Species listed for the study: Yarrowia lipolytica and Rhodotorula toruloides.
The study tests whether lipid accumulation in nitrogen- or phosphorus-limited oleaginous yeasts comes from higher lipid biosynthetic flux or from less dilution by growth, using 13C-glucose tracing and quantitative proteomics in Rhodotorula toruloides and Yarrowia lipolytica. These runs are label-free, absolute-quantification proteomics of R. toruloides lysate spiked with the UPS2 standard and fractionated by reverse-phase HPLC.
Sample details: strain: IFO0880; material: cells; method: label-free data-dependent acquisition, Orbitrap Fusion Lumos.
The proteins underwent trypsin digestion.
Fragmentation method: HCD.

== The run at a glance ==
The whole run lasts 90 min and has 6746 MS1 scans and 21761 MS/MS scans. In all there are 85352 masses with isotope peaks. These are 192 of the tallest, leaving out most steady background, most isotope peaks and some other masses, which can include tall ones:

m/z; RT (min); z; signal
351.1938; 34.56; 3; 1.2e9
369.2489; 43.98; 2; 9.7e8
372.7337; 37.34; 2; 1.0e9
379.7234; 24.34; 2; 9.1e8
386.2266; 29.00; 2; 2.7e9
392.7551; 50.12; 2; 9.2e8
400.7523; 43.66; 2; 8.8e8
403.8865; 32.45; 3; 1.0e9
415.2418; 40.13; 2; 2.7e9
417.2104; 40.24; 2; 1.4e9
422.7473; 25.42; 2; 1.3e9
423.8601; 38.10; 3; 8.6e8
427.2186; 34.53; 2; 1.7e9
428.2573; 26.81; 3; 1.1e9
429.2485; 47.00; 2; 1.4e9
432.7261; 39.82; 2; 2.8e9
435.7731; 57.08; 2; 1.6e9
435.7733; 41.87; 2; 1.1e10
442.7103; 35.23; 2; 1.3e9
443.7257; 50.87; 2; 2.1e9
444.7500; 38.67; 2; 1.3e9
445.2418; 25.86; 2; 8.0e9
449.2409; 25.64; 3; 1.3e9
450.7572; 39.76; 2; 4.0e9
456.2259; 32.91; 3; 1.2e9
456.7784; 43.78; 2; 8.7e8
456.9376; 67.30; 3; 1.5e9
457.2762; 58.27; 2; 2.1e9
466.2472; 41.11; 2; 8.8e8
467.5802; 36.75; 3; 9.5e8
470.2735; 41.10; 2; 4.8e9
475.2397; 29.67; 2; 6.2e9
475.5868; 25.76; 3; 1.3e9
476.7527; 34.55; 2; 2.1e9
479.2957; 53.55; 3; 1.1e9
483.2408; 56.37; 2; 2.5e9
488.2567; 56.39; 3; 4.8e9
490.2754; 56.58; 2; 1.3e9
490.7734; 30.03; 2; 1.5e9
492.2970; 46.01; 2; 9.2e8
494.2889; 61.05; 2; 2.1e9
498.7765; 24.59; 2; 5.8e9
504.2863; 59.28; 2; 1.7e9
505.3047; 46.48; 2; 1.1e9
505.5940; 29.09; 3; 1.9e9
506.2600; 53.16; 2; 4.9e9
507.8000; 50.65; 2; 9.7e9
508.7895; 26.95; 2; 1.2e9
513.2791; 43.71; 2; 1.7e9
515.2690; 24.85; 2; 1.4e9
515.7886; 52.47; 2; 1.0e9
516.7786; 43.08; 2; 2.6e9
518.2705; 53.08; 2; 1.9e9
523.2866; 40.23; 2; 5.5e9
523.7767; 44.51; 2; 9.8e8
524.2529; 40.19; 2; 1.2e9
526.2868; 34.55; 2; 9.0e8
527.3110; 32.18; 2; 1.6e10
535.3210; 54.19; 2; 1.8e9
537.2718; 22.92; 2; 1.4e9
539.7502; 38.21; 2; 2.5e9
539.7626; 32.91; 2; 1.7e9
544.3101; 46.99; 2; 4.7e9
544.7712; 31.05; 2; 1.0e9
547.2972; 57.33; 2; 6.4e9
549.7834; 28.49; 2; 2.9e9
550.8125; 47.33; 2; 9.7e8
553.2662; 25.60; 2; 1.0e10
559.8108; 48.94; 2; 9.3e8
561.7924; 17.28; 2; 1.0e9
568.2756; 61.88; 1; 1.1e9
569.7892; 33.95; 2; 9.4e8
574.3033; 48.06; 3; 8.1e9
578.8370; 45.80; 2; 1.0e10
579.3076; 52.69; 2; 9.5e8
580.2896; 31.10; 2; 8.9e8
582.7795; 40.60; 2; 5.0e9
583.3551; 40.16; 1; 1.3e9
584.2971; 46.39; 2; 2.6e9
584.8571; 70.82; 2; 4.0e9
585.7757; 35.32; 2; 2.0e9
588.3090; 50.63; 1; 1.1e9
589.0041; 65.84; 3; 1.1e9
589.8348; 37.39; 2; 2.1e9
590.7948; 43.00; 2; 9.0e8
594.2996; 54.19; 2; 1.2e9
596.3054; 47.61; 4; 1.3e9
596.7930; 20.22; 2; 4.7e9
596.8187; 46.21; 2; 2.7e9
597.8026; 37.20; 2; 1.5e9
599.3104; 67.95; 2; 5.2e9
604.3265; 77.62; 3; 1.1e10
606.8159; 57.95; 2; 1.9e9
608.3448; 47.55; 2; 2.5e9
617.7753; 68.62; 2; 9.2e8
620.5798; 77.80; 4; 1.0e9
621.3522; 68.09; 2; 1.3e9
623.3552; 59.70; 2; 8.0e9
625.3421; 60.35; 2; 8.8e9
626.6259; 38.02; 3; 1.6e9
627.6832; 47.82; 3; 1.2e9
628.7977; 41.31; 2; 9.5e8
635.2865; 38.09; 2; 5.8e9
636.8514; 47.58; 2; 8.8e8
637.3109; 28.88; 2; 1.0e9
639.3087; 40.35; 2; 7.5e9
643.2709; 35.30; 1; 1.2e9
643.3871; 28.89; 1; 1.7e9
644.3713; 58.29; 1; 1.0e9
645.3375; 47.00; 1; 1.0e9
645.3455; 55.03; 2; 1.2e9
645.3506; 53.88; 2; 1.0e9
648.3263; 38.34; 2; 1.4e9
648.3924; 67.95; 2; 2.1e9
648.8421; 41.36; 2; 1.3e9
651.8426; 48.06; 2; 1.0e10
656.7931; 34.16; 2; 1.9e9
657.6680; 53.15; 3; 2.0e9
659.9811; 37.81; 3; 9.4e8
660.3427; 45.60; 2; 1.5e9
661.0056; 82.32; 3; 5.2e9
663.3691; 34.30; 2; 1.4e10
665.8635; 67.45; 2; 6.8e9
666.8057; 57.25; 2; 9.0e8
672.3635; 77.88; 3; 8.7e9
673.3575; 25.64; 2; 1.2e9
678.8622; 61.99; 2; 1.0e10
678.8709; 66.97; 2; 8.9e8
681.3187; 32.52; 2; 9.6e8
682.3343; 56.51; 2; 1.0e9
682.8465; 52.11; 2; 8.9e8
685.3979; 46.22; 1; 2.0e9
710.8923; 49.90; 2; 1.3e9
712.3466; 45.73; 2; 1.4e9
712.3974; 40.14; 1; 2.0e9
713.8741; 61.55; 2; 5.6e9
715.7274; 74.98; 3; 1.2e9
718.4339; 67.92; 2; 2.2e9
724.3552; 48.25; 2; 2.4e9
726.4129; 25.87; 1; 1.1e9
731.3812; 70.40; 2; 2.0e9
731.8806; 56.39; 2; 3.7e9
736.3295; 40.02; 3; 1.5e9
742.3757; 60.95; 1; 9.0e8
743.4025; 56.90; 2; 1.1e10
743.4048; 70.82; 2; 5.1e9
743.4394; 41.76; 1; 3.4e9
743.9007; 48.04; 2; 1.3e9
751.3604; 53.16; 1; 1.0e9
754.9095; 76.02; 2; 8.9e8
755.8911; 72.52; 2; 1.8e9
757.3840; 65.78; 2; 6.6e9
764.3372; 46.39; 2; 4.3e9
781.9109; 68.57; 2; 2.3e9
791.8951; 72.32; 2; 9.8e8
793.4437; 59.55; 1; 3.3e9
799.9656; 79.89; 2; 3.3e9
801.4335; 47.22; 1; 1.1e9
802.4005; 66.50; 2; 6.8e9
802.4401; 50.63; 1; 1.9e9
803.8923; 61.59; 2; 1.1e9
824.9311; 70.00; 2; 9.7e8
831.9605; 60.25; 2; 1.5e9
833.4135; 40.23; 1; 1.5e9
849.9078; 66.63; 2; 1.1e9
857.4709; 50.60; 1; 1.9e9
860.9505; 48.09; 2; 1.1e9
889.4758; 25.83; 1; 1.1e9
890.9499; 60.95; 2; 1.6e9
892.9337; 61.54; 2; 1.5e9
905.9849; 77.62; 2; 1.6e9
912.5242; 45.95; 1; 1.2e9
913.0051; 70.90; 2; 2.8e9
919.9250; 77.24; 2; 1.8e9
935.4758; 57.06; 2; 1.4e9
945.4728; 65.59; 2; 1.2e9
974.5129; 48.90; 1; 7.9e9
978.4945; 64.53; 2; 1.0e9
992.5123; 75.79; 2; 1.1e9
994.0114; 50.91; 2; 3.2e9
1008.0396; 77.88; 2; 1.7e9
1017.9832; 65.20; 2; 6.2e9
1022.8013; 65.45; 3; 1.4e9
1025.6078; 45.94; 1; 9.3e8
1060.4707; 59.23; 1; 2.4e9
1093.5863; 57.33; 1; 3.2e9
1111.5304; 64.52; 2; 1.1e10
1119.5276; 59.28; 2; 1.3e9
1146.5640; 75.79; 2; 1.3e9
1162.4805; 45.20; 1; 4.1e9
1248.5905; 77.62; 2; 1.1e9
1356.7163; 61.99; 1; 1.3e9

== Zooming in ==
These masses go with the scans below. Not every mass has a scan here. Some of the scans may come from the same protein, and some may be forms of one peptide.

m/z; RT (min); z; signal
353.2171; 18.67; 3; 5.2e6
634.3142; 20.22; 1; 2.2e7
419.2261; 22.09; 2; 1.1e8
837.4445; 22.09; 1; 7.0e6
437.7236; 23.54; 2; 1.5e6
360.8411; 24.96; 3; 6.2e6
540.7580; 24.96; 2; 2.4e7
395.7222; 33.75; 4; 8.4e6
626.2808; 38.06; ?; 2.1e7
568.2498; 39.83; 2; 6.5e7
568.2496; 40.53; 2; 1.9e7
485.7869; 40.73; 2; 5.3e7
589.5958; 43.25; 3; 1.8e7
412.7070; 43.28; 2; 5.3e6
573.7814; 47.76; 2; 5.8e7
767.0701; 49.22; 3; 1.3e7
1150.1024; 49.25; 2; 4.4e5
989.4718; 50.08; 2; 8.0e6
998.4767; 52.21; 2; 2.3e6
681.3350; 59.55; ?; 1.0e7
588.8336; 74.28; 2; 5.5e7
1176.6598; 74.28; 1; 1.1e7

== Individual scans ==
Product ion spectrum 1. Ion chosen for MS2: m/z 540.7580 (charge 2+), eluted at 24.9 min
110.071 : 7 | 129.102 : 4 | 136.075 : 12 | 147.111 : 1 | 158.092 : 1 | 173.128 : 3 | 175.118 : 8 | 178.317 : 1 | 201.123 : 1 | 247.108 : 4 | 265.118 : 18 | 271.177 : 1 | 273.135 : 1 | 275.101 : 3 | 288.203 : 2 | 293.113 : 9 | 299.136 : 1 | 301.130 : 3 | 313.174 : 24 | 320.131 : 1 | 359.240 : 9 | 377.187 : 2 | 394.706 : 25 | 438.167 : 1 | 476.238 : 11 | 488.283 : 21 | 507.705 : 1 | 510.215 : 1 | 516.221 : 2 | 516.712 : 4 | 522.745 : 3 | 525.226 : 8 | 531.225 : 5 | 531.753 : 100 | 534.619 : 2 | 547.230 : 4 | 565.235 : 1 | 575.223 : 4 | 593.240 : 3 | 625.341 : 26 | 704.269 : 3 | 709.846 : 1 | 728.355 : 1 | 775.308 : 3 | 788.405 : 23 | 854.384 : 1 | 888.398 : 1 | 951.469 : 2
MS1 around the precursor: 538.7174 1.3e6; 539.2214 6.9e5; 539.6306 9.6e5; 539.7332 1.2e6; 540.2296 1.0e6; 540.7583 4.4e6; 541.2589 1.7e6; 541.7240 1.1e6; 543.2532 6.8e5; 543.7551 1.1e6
Plausible peptides:
* EYYHEALR	firm
Protein: BY PROTMAP: gi|472588206|gb|EMS25678.1| pentatricopeptide repeat protein [Rhodosporidium toruloides NP11] gi|647395992|emb|CDR37987.1| RHTO0S03e01618g1_1 [Rhodosporidium toruloides] (FGENESH: predicted gene_8.95, A0A0K3CF99)
Assigned peaks: 110.071: immonium H | 136.075: immonium Y | 158.092: y1-17 | 175.118: y1 | 265.118: a2 | 271.177: y2-17 | 273.135: int. YH-28 | 275.101: b2-18 | 288.203: y2 | 293.113: b2 | 301.130: int. YH | 313.174: y5^2+ | 359.240: y3 | 394.706: y6^2+ | 438.167: b3-18 | 476.238: y7^2+ | 488.283: y4 | 531.753: precursor-18^2+ | 575.223: b4-18 | 593.240: b4 | 625.341: y5 | 704.269: b5-18 | 775.308: b6-18 | 788.405: y6 | 951.469: y7

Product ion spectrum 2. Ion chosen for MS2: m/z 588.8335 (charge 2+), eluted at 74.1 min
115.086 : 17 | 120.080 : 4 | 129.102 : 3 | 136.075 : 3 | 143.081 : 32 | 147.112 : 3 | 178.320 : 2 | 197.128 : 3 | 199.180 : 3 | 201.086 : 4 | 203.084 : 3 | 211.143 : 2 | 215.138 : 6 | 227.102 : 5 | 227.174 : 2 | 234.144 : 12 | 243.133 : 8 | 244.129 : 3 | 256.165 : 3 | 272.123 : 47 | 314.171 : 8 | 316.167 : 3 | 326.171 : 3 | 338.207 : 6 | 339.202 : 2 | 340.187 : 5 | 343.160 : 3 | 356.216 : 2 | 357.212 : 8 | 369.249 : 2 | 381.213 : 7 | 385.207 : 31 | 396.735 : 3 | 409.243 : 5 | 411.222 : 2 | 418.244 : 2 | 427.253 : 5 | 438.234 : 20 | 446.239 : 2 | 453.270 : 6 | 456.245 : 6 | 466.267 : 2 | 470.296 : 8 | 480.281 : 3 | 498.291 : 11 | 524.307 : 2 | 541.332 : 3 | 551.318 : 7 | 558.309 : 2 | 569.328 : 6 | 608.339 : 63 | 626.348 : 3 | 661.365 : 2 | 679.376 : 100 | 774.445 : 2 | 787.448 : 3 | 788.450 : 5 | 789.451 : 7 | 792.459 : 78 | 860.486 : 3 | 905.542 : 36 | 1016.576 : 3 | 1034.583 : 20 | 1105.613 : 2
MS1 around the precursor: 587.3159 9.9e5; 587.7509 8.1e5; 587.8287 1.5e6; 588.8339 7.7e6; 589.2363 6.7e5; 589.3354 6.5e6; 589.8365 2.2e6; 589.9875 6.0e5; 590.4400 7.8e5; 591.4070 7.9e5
Plausible peptides:
* AAELLAGLGFSK	firm
Protein: Putative regulation of translational elongation-related protein (FGENESH: predicted gene_4.157, A0A0K3CD99)
Assigned peaks: 115.086: a2 | 120.080: immonium F | 129.102: y1-18 | 143.081: b2 | 147.112: y1 | 199.180: int. LL-28 | 201.086: int. AE | 215.138: int. EL-28 | 227.174: int. LL | 234.144: y2 | 243.133: int. EL | 244.129: a3 | 272.123: b3 | 314.171: int. AEL | 338.207: int. ELL-18 | 340.187: y7^2+ | 356.216: int. ELL | 357.212: a4 | 381.213: y3 | 385.207: b4 | 396.735: y8^2+ | 427.253: int. AELL | 438.234: y4 | 470.296: a5 | 480.281: b5-18 | 498.291: b5 | 541.332: a6 | 551.318: y5 | 569.328: b6 | 608.339: y6 | 626.348: b7 | 661.365: y7-18 | 679.376: y7 | 774.445: y8-18 | 792.459: y8 | 905.542: y9 | 1016.576: y10-18 | 1034.583: y10 | 1105.613: y11

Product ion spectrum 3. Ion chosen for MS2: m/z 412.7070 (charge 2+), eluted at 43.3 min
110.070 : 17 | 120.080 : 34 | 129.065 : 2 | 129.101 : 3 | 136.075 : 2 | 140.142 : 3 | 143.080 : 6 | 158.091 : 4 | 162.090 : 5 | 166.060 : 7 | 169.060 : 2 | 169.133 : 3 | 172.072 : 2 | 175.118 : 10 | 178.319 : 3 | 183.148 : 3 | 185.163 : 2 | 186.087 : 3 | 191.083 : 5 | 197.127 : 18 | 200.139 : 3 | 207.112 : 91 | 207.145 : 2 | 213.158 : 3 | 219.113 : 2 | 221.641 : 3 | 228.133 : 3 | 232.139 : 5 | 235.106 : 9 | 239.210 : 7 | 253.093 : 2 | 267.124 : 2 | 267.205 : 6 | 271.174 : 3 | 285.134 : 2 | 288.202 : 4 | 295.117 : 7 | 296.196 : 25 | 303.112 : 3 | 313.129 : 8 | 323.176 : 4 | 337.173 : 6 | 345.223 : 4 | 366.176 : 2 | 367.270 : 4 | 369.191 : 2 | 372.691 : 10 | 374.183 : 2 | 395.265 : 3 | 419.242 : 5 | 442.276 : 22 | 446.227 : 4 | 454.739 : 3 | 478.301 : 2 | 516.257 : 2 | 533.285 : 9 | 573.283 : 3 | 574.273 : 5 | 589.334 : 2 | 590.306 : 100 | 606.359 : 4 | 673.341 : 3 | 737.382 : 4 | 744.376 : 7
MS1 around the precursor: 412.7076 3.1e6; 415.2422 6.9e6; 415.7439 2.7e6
Plausible peptides:
* SFGNMLR	firm
Protein: BY PROTMAP: gi|472584852|gb|EMS22427.1| guanine nucleotide exchange factor Vps9 [Rhodosporidium toruloides NP11] (FGENESH: predicted gene_18.45, A0A0K3CRA5)
Assigned peaks: 120.080: immonium F | 158.091: y1-17 | 172.072: int. GN | 175.118: y1 | 207.112: a2 | 235.106: b2 | 271.174: y2-17 | 288.202: y2 | 303.112: int. GNM | 369.191: y6^2+ | 419.242: y3 | 516.257: y4-17 | 533.285: y4 | 573.283: y5-17 | 590.306: y5

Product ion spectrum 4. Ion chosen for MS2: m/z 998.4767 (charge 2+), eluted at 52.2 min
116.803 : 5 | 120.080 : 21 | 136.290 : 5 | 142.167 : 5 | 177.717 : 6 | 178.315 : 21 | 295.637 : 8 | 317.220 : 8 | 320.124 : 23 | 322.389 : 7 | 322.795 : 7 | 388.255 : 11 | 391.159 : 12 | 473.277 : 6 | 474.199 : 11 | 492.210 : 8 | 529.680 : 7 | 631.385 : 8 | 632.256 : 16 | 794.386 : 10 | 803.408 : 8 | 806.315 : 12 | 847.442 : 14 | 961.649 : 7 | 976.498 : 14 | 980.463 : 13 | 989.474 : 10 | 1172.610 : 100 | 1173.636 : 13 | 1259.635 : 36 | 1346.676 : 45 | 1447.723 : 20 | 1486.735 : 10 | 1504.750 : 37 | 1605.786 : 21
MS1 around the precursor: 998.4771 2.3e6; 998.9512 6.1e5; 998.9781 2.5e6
Plausible peptides:
* DGFATGTSSPVETDTAAAAVK	firm
Protein: Uncharacterized protein (FGENESH: predicted gene_15.223, A0A0K3CUW2)
Assigned peaks: 120.080: immonium F | 317.220: y3 | 320.124: b3 | 388.255: y4 | 391.159: b4 | 474.199: b5-18 | 492.210: b5 | 631.385: y7 | 632.256: b7-18 | 794.386: y17-18^2+ | 803.408: y17^2+ | 847.442: y9 | 976.498: y10 | 989.474: precursor-18^2+ | 1172.610: y12 | 1259.635: y13 | 1346.676: y14 | 1447.723: y15 | 1486.735: y16-18 | 1504.750: y16 | 1605.786: y17

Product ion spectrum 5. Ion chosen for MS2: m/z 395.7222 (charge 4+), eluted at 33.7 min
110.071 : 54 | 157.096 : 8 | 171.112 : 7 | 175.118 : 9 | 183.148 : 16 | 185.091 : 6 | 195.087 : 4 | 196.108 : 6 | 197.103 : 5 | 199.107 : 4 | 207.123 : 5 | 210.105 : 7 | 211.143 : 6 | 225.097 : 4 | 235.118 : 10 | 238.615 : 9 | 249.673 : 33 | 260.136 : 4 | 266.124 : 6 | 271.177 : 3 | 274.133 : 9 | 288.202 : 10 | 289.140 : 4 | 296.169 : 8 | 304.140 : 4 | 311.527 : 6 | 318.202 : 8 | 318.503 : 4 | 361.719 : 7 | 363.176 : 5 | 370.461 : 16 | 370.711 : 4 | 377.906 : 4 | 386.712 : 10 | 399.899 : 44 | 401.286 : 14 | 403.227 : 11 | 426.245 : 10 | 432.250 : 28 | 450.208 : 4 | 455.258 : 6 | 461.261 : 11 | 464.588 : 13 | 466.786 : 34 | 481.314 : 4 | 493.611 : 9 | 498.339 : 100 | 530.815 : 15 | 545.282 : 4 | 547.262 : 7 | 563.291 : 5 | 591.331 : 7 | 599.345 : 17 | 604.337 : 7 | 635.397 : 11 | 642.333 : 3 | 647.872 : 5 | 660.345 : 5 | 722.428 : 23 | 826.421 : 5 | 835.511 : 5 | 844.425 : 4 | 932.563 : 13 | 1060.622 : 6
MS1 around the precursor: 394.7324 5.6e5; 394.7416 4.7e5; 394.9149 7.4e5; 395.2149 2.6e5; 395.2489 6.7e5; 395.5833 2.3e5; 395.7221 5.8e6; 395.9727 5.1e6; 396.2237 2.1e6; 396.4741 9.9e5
Plausible peptides:
* TPSPHGAPISHPILR	firm
Protein: Autophagy-related protein 11 (FGENESH: predicted gene_3.268, A0A0K3CFH6)
Assigned peaks: 110.071: immonium H | 157.096: int. PS-28 | 171.112: a2 | 175.118: y1 | 183.148: int. PI-28 | 185.091: int. PS | 195.087: int. HG | 197.103: int. SH-28 | 199.107: b2 | 207.123: int. PH-28 | 211.143: int. PI | 225.097: int. SH | 235.118: int. PH | 249.673: y4^2+ | 266.124: int. HGA | 271.177: y2-17 | 288.202: y2 | 289.140: b6^2+ | 311.527: y8^3+ | 318.202: y5^2+ | 361.719: y6^2+ | 363.176: int. PHGA | 370.461: y14^4+ | 370.711: y14^4+ M+1 | 399.899: y11^3+ | 401.286: y3 | 432.250: y12^3+ | 461.261: y13^3+ | 466.786: y8^2+ | 481.314: y4-17 | 493.611: y14^3+ | 498.339: y4 | 530.815: y10^2+ | 547.262: int. PSPHGA | 599.345: y11^2+ | 635.397: y5 | 647.872: y12^2+ | 722.428: y6 | 835.511: y7 | 932.563: y8 | 1060.622: y10

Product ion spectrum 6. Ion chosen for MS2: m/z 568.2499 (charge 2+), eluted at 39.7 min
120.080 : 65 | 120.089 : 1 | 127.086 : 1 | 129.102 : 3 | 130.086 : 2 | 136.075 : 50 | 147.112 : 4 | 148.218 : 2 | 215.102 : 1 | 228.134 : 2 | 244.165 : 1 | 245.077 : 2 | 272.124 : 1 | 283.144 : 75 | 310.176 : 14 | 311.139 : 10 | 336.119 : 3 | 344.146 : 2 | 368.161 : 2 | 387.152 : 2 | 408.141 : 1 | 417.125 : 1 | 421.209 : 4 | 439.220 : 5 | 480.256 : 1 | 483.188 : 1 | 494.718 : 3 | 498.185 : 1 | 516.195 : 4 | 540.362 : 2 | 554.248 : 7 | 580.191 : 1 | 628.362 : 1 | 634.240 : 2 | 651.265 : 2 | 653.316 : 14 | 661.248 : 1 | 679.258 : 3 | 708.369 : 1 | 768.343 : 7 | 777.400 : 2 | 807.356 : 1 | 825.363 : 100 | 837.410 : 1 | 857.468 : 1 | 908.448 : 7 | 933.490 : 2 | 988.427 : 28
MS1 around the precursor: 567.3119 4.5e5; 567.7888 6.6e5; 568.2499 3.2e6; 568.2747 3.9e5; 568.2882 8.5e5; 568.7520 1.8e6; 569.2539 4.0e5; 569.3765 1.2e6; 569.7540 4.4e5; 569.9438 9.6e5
Plausible peptides:
* FYGDVDEYK	firm
Protein: Putative regulation of translational elongation-related protein (FGENESH: predicted gene_4.157, A0A0K3CD99)
Assigned peaks: 120.080: immonium F | 129.102: y1-18 | 130.086: y1-17 | 136.075: immonium Y | 147.112: y1 | 215.102: int. DV | 245.077: int. DE | 272.124: int. GDV | 283.144: a2 | 310.176: y2 | 311.139: b2 | 336.119: int. YGD | 344.146: int. VDE | 368.161: b3 | 387.152: int. GDVD | 408.141: int. DEY | 421.209: y3-18 | 439.220: y3 | 483.188: b4 | 494.718: y8^2+ | 554.248: y4 | 653.316: y5 | 768.343: y6 | 807.356: y7-18 | 825.363: y7 | 988.427: y8

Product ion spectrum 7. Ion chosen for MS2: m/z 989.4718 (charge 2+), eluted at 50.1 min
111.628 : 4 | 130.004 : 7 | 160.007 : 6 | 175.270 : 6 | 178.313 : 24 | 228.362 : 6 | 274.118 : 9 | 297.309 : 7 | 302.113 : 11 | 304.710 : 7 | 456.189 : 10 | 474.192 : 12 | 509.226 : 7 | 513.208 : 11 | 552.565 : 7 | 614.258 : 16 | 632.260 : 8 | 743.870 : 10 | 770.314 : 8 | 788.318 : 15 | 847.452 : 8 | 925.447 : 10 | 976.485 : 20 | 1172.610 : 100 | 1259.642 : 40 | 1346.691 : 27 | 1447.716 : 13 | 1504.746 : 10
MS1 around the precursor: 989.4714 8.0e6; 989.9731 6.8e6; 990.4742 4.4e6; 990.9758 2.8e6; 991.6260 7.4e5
Plausible peptides:
* D[Dehydrated]GFATGTSSPVETDTAAAAVK	speculative
* DGFAT[Dehydrated]GTSSPVETDTAAAAVK	speculative
Localization is not certain.
Protein: Uncharacterized protein (FGENESH: predicted gene_15.223, A0A0K3CUW2), if the peptide is right
Assigned peaks under the best match: 274.118: a3 | 302.113: b3 | 456.189: b5-18 | 474.192: b5 | 513.208: b6-18 | 614.258: b7-18 | 632.260: b7 | 743.870: y16-18^2+ | 788.318: b9-18 | 847.452: y9 | 976.485: y10 | 1172.610: y12 | 1259.642: y13 | 1346.691: y14 | 1447.716: y15 | 1504.746: y16

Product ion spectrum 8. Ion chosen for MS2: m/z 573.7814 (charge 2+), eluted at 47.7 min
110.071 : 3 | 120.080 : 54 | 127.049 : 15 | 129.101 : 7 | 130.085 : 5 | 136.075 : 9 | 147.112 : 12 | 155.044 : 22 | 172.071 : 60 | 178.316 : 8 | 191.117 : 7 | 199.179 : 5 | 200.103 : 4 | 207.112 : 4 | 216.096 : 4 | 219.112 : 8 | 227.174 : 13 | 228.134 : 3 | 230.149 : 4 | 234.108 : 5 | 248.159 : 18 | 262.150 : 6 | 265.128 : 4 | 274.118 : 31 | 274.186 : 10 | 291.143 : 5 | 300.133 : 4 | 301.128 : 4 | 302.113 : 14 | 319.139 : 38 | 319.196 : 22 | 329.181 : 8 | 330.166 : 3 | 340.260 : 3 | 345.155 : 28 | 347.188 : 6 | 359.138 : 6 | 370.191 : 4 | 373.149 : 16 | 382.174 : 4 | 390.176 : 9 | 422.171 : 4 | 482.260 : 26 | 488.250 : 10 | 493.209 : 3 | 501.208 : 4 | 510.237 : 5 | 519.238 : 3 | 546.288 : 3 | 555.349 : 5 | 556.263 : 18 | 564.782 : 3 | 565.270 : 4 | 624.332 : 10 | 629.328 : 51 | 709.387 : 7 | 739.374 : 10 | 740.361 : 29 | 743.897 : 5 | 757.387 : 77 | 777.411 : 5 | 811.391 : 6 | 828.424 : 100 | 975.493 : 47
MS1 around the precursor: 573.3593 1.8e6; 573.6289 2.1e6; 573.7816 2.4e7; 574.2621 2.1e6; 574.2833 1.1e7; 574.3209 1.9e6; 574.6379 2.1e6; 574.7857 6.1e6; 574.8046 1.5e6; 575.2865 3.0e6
Plausible peptides:
* GNFAQFYATK	firm
Protein: Putative regulation of translational elongation-related protein (FGENESH: predicted gene_4.157, A0A0K3CD99)
Assigned peaks: 120.080: immonium F | 129.101: y1-18 | 130.085: y1-17 | 136.075: immonium Y | 147.112: y1 | 155.044: b2-17 | 172.071: b2 | 191.117: int. FA-28 | 200.103: int. AQ | 219.112: int. FA | 230.149: y2-18 | 248.159: y2 | 291.143: a3 | 301.128: b3-18 | 302.113: b3-17 | 319.139: b3 | 319.196: y3 | 370.191: y6-18^2+ | 373.149: b4-17 | 382.174: int. FYA | 390.176: b4 | 482.260: y4 | 488.250: y8^2+ | 501.208: b5-17 | 510.237: int. AQFY | 565.270: precursor-17^2+ | 629.328: y5 | 739.374: y6-18 | 740.361: y6-17 | 757.387: y6 | 811.391: y7-17 | 828.424: y7 | 975.493: y8

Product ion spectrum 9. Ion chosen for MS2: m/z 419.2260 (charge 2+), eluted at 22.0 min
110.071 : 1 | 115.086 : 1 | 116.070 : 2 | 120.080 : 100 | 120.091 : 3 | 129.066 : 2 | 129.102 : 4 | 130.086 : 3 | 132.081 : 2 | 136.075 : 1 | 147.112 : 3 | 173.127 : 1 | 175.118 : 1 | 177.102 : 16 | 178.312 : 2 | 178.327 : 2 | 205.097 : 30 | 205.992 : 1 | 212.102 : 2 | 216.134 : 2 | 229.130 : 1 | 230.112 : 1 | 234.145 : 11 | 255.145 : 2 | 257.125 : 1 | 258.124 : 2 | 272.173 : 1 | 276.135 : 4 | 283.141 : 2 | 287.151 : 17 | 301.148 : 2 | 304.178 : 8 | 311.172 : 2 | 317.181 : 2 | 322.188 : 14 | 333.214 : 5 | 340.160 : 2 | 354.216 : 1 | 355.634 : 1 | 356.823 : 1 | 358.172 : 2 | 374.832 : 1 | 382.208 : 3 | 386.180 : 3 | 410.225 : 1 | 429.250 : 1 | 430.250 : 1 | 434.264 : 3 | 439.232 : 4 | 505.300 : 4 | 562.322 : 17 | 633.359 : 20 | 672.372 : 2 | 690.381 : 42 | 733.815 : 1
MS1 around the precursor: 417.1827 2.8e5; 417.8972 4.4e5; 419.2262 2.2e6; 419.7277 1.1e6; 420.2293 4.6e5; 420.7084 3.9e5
Plausible peptides:
* FGAGATVSK	firm
Protein: Translation machinery-associated protein 22 (AAT19DRAFT_15977, A0A2T0A5C5)
Assigned peaks: 120.080: immonium F | 129.066: int. GA | 129.102: y1-18 | 130.086: y1-17 | 147.112: y1 | 177.102: a2 | 205.097: b2 | 212.102: int. GAT-18 | 216.134: y2-18 | 230.112: int. GAT | 234.145: y2 | 257.125: int. GAGA | 258.124: b3-18 | 276.135: b3 | 317.181: y7^2+ | 333.214: y3 | 386.180: b5-18 | 410.225: precursor-18^2+ | 434.264: y4 | 505.300: y5 | 562.322: y6 | 633.359: y7 | 672.372: y8-18 | 690.381: y8

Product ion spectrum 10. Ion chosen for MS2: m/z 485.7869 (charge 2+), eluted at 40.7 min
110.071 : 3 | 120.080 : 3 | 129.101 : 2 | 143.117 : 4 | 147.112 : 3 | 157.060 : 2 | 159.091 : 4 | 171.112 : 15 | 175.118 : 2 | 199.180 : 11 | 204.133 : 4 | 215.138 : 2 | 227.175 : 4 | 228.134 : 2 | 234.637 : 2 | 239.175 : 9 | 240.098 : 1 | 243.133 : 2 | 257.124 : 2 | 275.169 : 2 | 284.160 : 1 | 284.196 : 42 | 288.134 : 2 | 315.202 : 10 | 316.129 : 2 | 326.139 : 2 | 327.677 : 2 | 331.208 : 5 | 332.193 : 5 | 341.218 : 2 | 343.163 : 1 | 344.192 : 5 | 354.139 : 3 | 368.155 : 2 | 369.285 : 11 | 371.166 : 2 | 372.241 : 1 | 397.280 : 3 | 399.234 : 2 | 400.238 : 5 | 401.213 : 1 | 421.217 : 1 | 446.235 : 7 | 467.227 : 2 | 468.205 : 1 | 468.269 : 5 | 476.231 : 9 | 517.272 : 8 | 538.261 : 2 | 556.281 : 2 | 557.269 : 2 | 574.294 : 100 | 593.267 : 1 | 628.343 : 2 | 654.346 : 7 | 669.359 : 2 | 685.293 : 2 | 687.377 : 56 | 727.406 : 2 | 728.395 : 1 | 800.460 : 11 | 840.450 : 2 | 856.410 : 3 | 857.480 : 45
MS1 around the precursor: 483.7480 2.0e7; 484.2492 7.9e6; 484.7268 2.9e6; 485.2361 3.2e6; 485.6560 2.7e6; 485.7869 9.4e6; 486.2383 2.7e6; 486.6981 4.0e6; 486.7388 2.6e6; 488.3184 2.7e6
Plausible peptides:
* IGLIGANGAGK	firm
Protein: Putative regulation of translational elongation-related protein (FGENESH: predicted gene_4.157, A0A0K3CD99)
Assigned peaks: 129.101: y1-18 | 143.117: a2 | 147.112: y1 | 171.112: b2 | 199.180: int. LI-28 | 204.133: y2 | 227.175: int. LI | 275.169: y3 | 284.196: b3 | 332.193: y4 | 341.218: int. GLIG | 344.192: y8^2+ | 369.285: a4 | 397.280: b4 | 446.235: y5 | 517.272: y6 | 557.269: y7-17 | 574.294: y7 | 687.377: y8 | 800.460: y9 | 840.450: y10-17 | 857.480: y10

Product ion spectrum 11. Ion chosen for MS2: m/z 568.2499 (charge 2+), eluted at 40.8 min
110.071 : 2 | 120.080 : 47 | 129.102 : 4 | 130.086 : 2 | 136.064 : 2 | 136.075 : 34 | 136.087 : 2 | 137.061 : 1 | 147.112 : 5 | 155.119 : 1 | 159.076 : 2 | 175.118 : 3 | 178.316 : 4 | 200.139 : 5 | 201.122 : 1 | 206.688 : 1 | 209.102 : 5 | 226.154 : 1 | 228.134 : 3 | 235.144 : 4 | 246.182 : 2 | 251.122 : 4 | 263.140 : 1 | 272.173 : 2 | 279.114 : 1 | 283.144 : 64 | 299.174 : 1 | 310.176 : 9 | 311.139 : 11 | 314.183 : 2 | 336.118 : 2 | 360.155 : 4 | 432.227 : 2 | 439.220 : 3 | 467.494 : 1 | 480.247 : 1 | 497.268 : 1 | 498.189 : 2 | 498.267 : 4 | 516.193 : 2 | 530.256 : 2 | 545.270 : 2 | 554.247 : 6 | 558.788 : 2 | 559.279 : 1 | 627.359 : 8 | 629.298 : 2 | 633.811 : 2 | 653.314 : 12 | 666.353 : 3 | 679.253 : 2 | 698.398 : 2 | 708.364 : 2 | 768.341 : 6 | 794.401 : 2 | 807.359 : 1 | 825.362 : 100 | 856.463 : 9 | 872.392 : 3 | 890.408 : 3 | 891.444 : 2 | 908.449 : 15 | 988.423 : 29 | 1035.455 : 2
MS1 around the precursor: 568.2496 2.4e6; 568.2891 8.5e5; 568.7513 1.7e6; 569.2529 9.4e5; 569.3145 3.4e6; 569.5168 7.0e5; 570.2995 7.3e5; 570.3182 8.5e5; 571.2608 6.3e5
The same precursor as scan 6. Recurring here: scan 6's y1, y2, y3, y4, y5, y6, y7 and y8.
Plausible peptides:
* FYGDVDEYK	firm
Protein: Putative regulation of translational elongation-related protein (FGENESH: predicted gene_4.157, A0A0K3CD99)
Assigned peaks: 120.080: immonium F | 129.102: y1-18 | 130.086: y1-17 | 136.075: immonium Y | 147.112: y1 | 283.144: a2 | 310.176: y2 | 311.139: b2 | 336.118: int. YGD | 439.220: y3 | 554.247: y4 | 653.314: y5 | 768.341: y6 | 807.359: y7-18 | 825.362: y7 | 988.423: y8

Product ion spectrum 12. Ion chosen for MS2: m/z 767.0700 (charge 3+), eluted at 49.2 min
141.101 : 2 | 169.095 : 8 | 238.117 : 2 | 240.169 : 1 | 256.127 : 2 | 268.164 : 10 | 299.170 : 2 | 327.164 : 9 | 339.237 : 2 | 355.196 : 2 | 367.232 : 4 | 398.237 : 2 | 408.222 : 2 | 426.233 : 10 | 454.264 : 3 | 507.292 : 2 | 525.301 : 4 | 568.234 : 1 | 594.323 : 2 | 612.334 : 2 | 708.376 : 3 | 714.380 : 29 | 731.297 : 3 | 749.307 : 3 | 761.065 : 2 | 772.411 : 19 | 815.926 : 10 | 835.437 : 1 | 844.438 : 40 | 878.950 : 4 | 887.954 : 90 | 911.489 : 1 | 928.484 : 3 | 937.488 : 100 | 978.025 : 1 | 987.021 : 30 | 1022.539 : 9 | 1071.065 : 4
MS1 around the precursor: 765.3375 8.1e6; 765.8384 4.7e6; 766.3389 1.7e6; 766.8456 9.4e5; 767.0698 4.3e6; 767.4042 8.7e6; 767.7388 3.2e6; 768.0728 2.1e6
Plausible peptides:
* ASPAVVSGSPASTATSSLSAAARPR	good
Protein: Autophagy-related protein 11 (FGENESH: predicted gene_3.268, A0A0K3CFH6)
Assigned peaks: 141.101: int. PA-28 | 169.095: int. PA | 238.117: b3-18 | 256.127: b3 | 268.164: int. PAV | 299.170: a4 | 327.164: b4 | 355.196: int. SPAV | 367.232: int. PAVV | 398.237: a5 | 408.222: b5-18 | 426.233: b5 | 454.264: int. PAVVS | 507.292: b6-18 | 525.301: b6 | 594.323: y12^2+ | 612.334: b7 | 714.380: y23^3+ | 761.065: precursor-18^3+ | 772.411: y16^2+ | 815.926: y17^2+ | 844.438: y18^2+ | 878.950: y19-18^2+ | 887.954: y19^2+ | 928.484: y20-18^2+ | 937.488: y20^2+ | 987.021: y21^2+ | 1022.539: y22^2+ | 1071.065: y23^2+

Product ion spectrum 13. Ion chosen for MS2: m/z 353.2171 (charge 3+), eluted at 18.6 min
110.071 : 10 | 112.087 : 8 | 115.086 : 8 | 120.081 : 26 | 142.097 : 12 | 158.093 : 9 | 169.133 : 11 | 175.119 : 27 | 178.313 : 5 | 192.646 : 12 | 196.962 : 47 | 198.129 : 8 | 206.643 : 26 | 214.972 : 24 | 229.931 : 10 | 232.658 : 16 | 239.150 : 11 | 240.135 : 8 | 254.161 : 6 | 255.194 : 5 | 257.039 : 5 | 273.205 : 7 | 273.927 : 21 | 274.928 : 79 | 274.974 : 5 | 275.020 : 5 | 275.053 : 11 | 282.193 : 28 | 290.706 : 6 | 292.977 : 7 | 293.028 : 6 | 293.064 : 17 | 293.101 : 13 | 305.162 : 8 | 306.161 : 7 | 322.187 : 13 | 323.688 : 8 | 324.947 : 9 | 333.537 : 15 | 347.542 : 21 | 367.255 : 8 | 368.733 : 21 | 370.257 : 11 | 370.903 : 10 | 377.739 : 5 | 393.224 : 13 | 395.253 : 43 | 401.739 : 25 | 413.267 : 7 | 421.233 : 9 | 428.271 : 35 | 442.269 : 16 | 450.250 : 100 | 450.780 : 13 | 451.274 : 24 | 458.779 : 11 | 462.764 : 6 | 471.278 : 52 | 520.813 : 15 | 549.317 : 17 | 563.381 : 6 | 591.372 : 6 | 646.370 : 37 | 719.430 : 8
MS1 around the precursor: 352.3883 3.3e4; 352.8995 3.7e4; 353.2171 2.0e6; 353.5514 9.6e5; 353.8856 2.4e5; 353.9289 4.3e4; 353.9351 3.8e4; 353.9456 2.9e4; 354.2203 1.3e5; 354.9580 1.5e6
Plausible peptides:
* VRRPVGAFR	firm
Protein: Uncharacterized protein (FGENESH: predicted gene_15.223, A0A0K3CUW2)
Assigned peaks: 112.087: immonium R-17 | 120.081: b2-17^2+ | 158.093: y1-17 | 175.119: y1 | 198.129: b3-17^2+ | 206.643: b3^2+ | 239.150: b2-17 | 254.161: int. RP | 305.162: y2-17 | 322.187: y2 | 323.688: y6^2+ | 347.542: precursor-17^3+ | 368.733: b7^2+ | 393.224: y3 | 395.253: b3-17 | 401.739: y7^2+ | 442.269: b8^2+ | 450.250: y4 | 471.278: y8-17^2+ | 549.317: y5 | 591.372: b5-17 | 646.370: y6 | 719.430: b7-17

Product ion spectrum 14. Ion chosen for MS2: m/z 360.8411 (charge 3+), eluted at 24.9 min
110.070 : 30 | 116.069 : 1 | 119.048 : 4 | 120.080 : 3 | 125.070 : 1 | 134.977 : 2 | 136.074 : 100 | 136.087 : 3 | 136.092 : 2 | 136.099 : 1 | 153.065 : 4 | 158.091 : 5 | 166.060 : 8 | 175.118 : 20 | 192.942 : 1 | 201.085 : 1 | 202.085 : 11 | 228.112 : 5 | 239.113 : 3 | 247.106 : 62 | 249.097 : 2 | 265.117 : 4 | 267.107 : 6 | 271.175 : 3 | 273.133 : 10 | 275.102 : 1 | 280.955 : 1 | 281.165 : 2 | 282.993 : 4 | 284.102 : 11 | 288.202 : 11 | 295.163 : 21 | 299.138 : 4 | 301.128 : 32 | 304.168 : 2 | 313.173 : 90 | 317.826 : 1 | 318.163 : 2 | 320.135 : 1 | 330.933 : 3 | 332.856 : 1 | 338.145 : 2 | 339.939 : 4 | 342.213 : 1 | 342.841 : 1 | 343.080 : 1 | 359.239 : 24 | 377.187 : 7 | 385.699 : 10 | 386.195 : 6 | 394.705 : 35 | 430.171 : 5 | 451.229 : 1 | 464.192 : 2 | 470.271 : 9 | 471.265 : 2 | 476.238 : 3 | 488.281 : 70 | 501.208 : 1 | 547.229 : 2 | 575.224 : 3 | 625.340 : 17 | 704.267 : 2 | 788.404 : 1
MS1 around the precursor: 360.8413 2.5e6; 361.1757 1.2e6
The same neutral mass as scan 1, in a different charge state and at about the same time. Recurring here: that scan's y2, y3, y4, y5, y5^2+, y6, y6^2+ and y7^2+.
Plausible peptides:
* EYYHEALR	firm
Protein: BY PROTMAP: gi|472588206|gb|EMS25678.1| pentatricopeptide repeat protein [Rhodosporidium toruloides NP11] gi|647395992|emb|CDR37987.1| RHTO0S03e01618g1_1 [Rhodosporidium toruloides] (FGENESH: predicted gene_8.95, A0A0K3CF99)
Assigned peaks: 110.070: immonium H | 136.074: immonium Y | 136.092: y2-17^2+ | 158.091: y1-17 | 175.118: y1 | 201.085: int. EA | 239.113: int. HE-28 | 249.097: int. HE-18 | 265.117: a2 | 267.107: int. HE | 271.175: y2-17 | 273.133: int. YH-28 | 275.102: b2-18 | 288.202: y2 | 301.128: int. YH | 304.168: y5-18^2+ | 313.173: y5^2+ | 317.826: y7^3+ | 320.135: int. HEA-18 | 338.145: int. HEA | 342.213: y3-17 | 359.239: y3 | 385.699: y6-18^2+ | 386.195: y6-17^2+ | 394.705: y6^2+ | 430.171: int. YHE | 451.229: int. HEAL | 464.192: int. YYH | 470.271: y4-18 | 476.238: y7^2+ | 488.281: y4 | 501.208: int. YHEA | 575.224: b4-18 | 625.340: y5 | 704.267: b5-18 | 788.404: y6

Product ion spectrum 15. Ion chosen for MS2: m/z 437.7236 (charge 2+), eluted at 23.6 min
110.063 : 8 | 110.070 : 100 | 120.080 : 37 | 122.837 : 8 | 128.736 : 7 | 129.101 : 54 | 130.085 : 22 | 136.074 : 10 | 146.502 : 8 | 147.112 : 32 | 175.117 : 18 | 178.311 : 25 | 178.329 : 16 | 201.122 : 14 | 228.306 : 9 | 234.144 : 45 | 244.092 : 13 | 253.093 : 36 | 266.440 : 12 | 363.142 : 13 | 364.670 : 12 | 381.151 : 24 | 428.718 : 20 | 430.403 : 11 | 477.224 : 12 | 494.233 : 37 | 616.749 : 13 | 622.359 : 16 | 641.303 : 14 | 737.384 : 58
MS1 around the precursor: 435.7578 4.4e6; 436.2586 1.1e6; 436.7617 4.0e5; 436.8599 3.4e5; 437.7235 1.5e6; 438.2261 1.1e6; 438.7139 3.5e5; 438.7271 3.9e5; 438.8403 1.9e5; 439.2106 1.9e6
Plausible peptides:
* HDQLFSK	firm
Protein: Urease accessory protein UreF (AAT19DRAFT_11762, A0A2S9ZWI2)
Assigned peaks: 110.070: immonium H | 120.080: immonium F | 129.101: y1-18 | 130.085: y1-17 | 147.112: y1 | 234.144: y2 | 244.092: int. DQ | 253.093: b2 | 363.142: b3-18 | 364.670: b6^2+ | 381.151: b3 | 428.718: precursor-18^2+ | 494.233: b4 | 622.359: y5 | 641.303: b5 | 737.384: y6

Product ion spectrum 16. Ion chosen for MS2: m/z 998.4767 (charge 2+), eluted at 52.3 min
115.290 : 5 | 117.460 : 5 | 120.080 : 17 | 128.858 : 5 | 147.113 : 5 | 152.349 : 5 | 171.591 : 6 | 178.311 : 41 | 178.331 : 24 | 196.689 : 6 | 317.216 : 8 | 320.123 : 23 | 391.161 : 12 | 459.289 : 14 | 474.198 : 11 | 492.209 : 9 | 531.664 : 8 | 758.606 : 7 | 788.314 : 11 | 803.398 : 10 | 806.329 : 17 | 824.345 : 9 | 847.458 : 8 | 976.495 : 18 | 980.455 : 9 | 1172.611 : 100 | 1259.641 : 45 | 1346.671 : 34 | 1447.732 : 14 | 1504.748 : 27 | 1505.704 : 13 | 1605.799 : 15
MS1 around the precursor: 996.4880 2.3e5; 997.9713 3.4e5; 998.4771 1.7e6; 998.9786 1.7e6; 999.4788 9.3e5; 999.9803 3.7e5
Same precursor as scan 4 and at about the same time. Recurring here: scan 4's y10, y12, y13, y14, y15, y16, y17 and y17^2+.
Plausible peptides:
* DGFATGTSSPVETDTAAAAVK	firm
Protein: Uncharacterized protein (FGENESH: predicted gene_15.223, A0A0K3CUW2)
Assigned peaks: 120.080: immonium F | 147.113: y1 | 317.216: y3 | 320.123: b3 | 391.161: b4 | 459.289: y5 | 474.198: b5-18 | 492.209: b5 | 803.398: y17^2+ | 806.329: b9-18 | 824.345: b9 | 847.458: y9 | 976.495: y10 | 1172.611: y12 | 1259.641: y13 | 1346.671: y14 | 1447.732: y15 | 1504.748: y16 | 1605.799: y17

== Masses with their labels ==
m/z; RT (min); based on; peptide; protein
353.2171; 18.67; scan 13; VRRPVGAFR; Uncharacterized protein (A0A0K3CUW2)
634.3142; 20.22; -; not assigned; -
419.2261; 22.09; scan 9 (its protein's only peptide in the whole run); FGAGATVSK; Translation machinery-associated protein 22 (A0A2T0A5C5) (rests on one peptide)
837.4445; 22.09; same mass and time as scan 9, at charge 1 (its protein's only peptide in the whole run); FGAGATVSK; Translation machinery-associated protein 22 (A0A2T0A5C5) (rests on one peptide)
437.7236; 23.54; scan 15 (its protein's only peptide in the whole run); HDQLFSK; Urease accessory protein UreF (A0A2S9ZWI2) (rests on one peptide)
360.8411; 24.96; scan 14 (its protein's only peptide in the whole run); EYYHEALR; BY PROTMAP: gi|472588206|gb|EMS25678.1| pentatricopeptide repeat protein [Rhodosporidium toruloides NP11] gi|647395992|emb|CDR37987.1| RHTO0S03e01618g1_1 [Rhodosporidium toruloides] (A0A0K3CF99) (rests on one peptide)
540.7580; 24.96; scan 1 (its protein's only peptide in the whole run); EYYHEALR; BY PROTMAP: gi|472588206|gb|EMS25678.1| pentatricopeptide repeat protein [Rhodosporidium toruloides NP11] gi|647395992|emb|CDR37987.1| RHTO0S03e01618g1_1 [Rhodosporidium toruloides] (A0A0K3CF99) (rests on one peptide)
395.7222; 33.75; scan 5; TPSPHGAPISHPILR; Autophagy-related protein 11 (A0A0K3CFH6)
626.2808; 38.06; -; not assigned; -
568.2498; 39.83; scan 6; FYGDVDEYK; Putative regulation of translational elongation-related protein (A0A0K3CD99)
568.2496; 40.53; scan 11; FYGDVDEYK; Putative regulation of translational elongation-related protein (A0A0K3CD99)
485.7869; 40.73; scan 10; IGLIGANGAGK; Putative regulation of translational elongation-related protein (A0A0K3CD99)
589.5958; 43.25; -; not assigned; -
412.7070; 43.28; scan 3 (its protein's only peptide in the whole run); SFGNMLR; BY PROTMAP: gi|472584852|gb|EMS22427.1| guanine nucleotide exchange factor Vps9 [Rhodosporidium toruloides NP11] (A0A0K3CRA5) (rests on one peptide)
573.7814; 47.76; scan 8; GNFAQFYATK; Putative regulation of translational elongation-related protein (A0A0K3CD99)
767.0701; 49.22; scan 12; ASPAVVSGSPASTATSSLSAAARPR; Autophagy-related protein 11 (A0A0K3CFH6)
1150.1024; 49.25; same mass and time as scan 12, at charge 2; ASPAVVSGSPASTATSSLSAAARPR; Autophagy-related protein 11 (A0A0K3CFH6)
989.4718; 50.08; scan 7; D[Dehydrated]GFATGTSSPVETDTAAAAVK (only a guess); Uncharacterized protein (A0A0K3CUW2), if the peptide is right
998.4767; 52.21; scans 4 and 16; DGFATGTSSPVETDTAAAAVK; Uncharacterized protein (A0A0K3CUW2)
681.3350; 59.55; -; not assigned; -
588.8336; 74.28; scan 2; AAELLAGLGFSK; Putative regulation of translational elongation-related protein (A0A0K3CD99)
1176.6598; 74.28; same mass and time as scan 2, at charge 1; AAELLAGLGFSK; Putative regulation of translational elongation-related protein (A0A0K3CD99)

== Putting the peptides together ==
- Scans 2, 6, 8, 10 and 11: 4 peptides of Putative regulation of translational elongation-related protein (FGENESH: predicted gene_4.157, A0A0K3CD99). These scans cover residues 347-358, 447-456, 560-570 and 727-735 of its 750 residues.
- Scans 4, 13 and 16: 2 peptides of Uncharacterized protein (FGENESH: predicted gene_15.223, A0A0K3CUW2). These scans cover residues 126-146 and 165-173 of its 290 residues. Scan 7 may belong here too.
- Scans 5 and 12: 2 peptides of Autophagy-related protein 11 (FGENESH: predicted gene_3.268, A0A0K3CFH6). These scans cover residues 1142-1156 and 1285-1309 of its 1462 residues.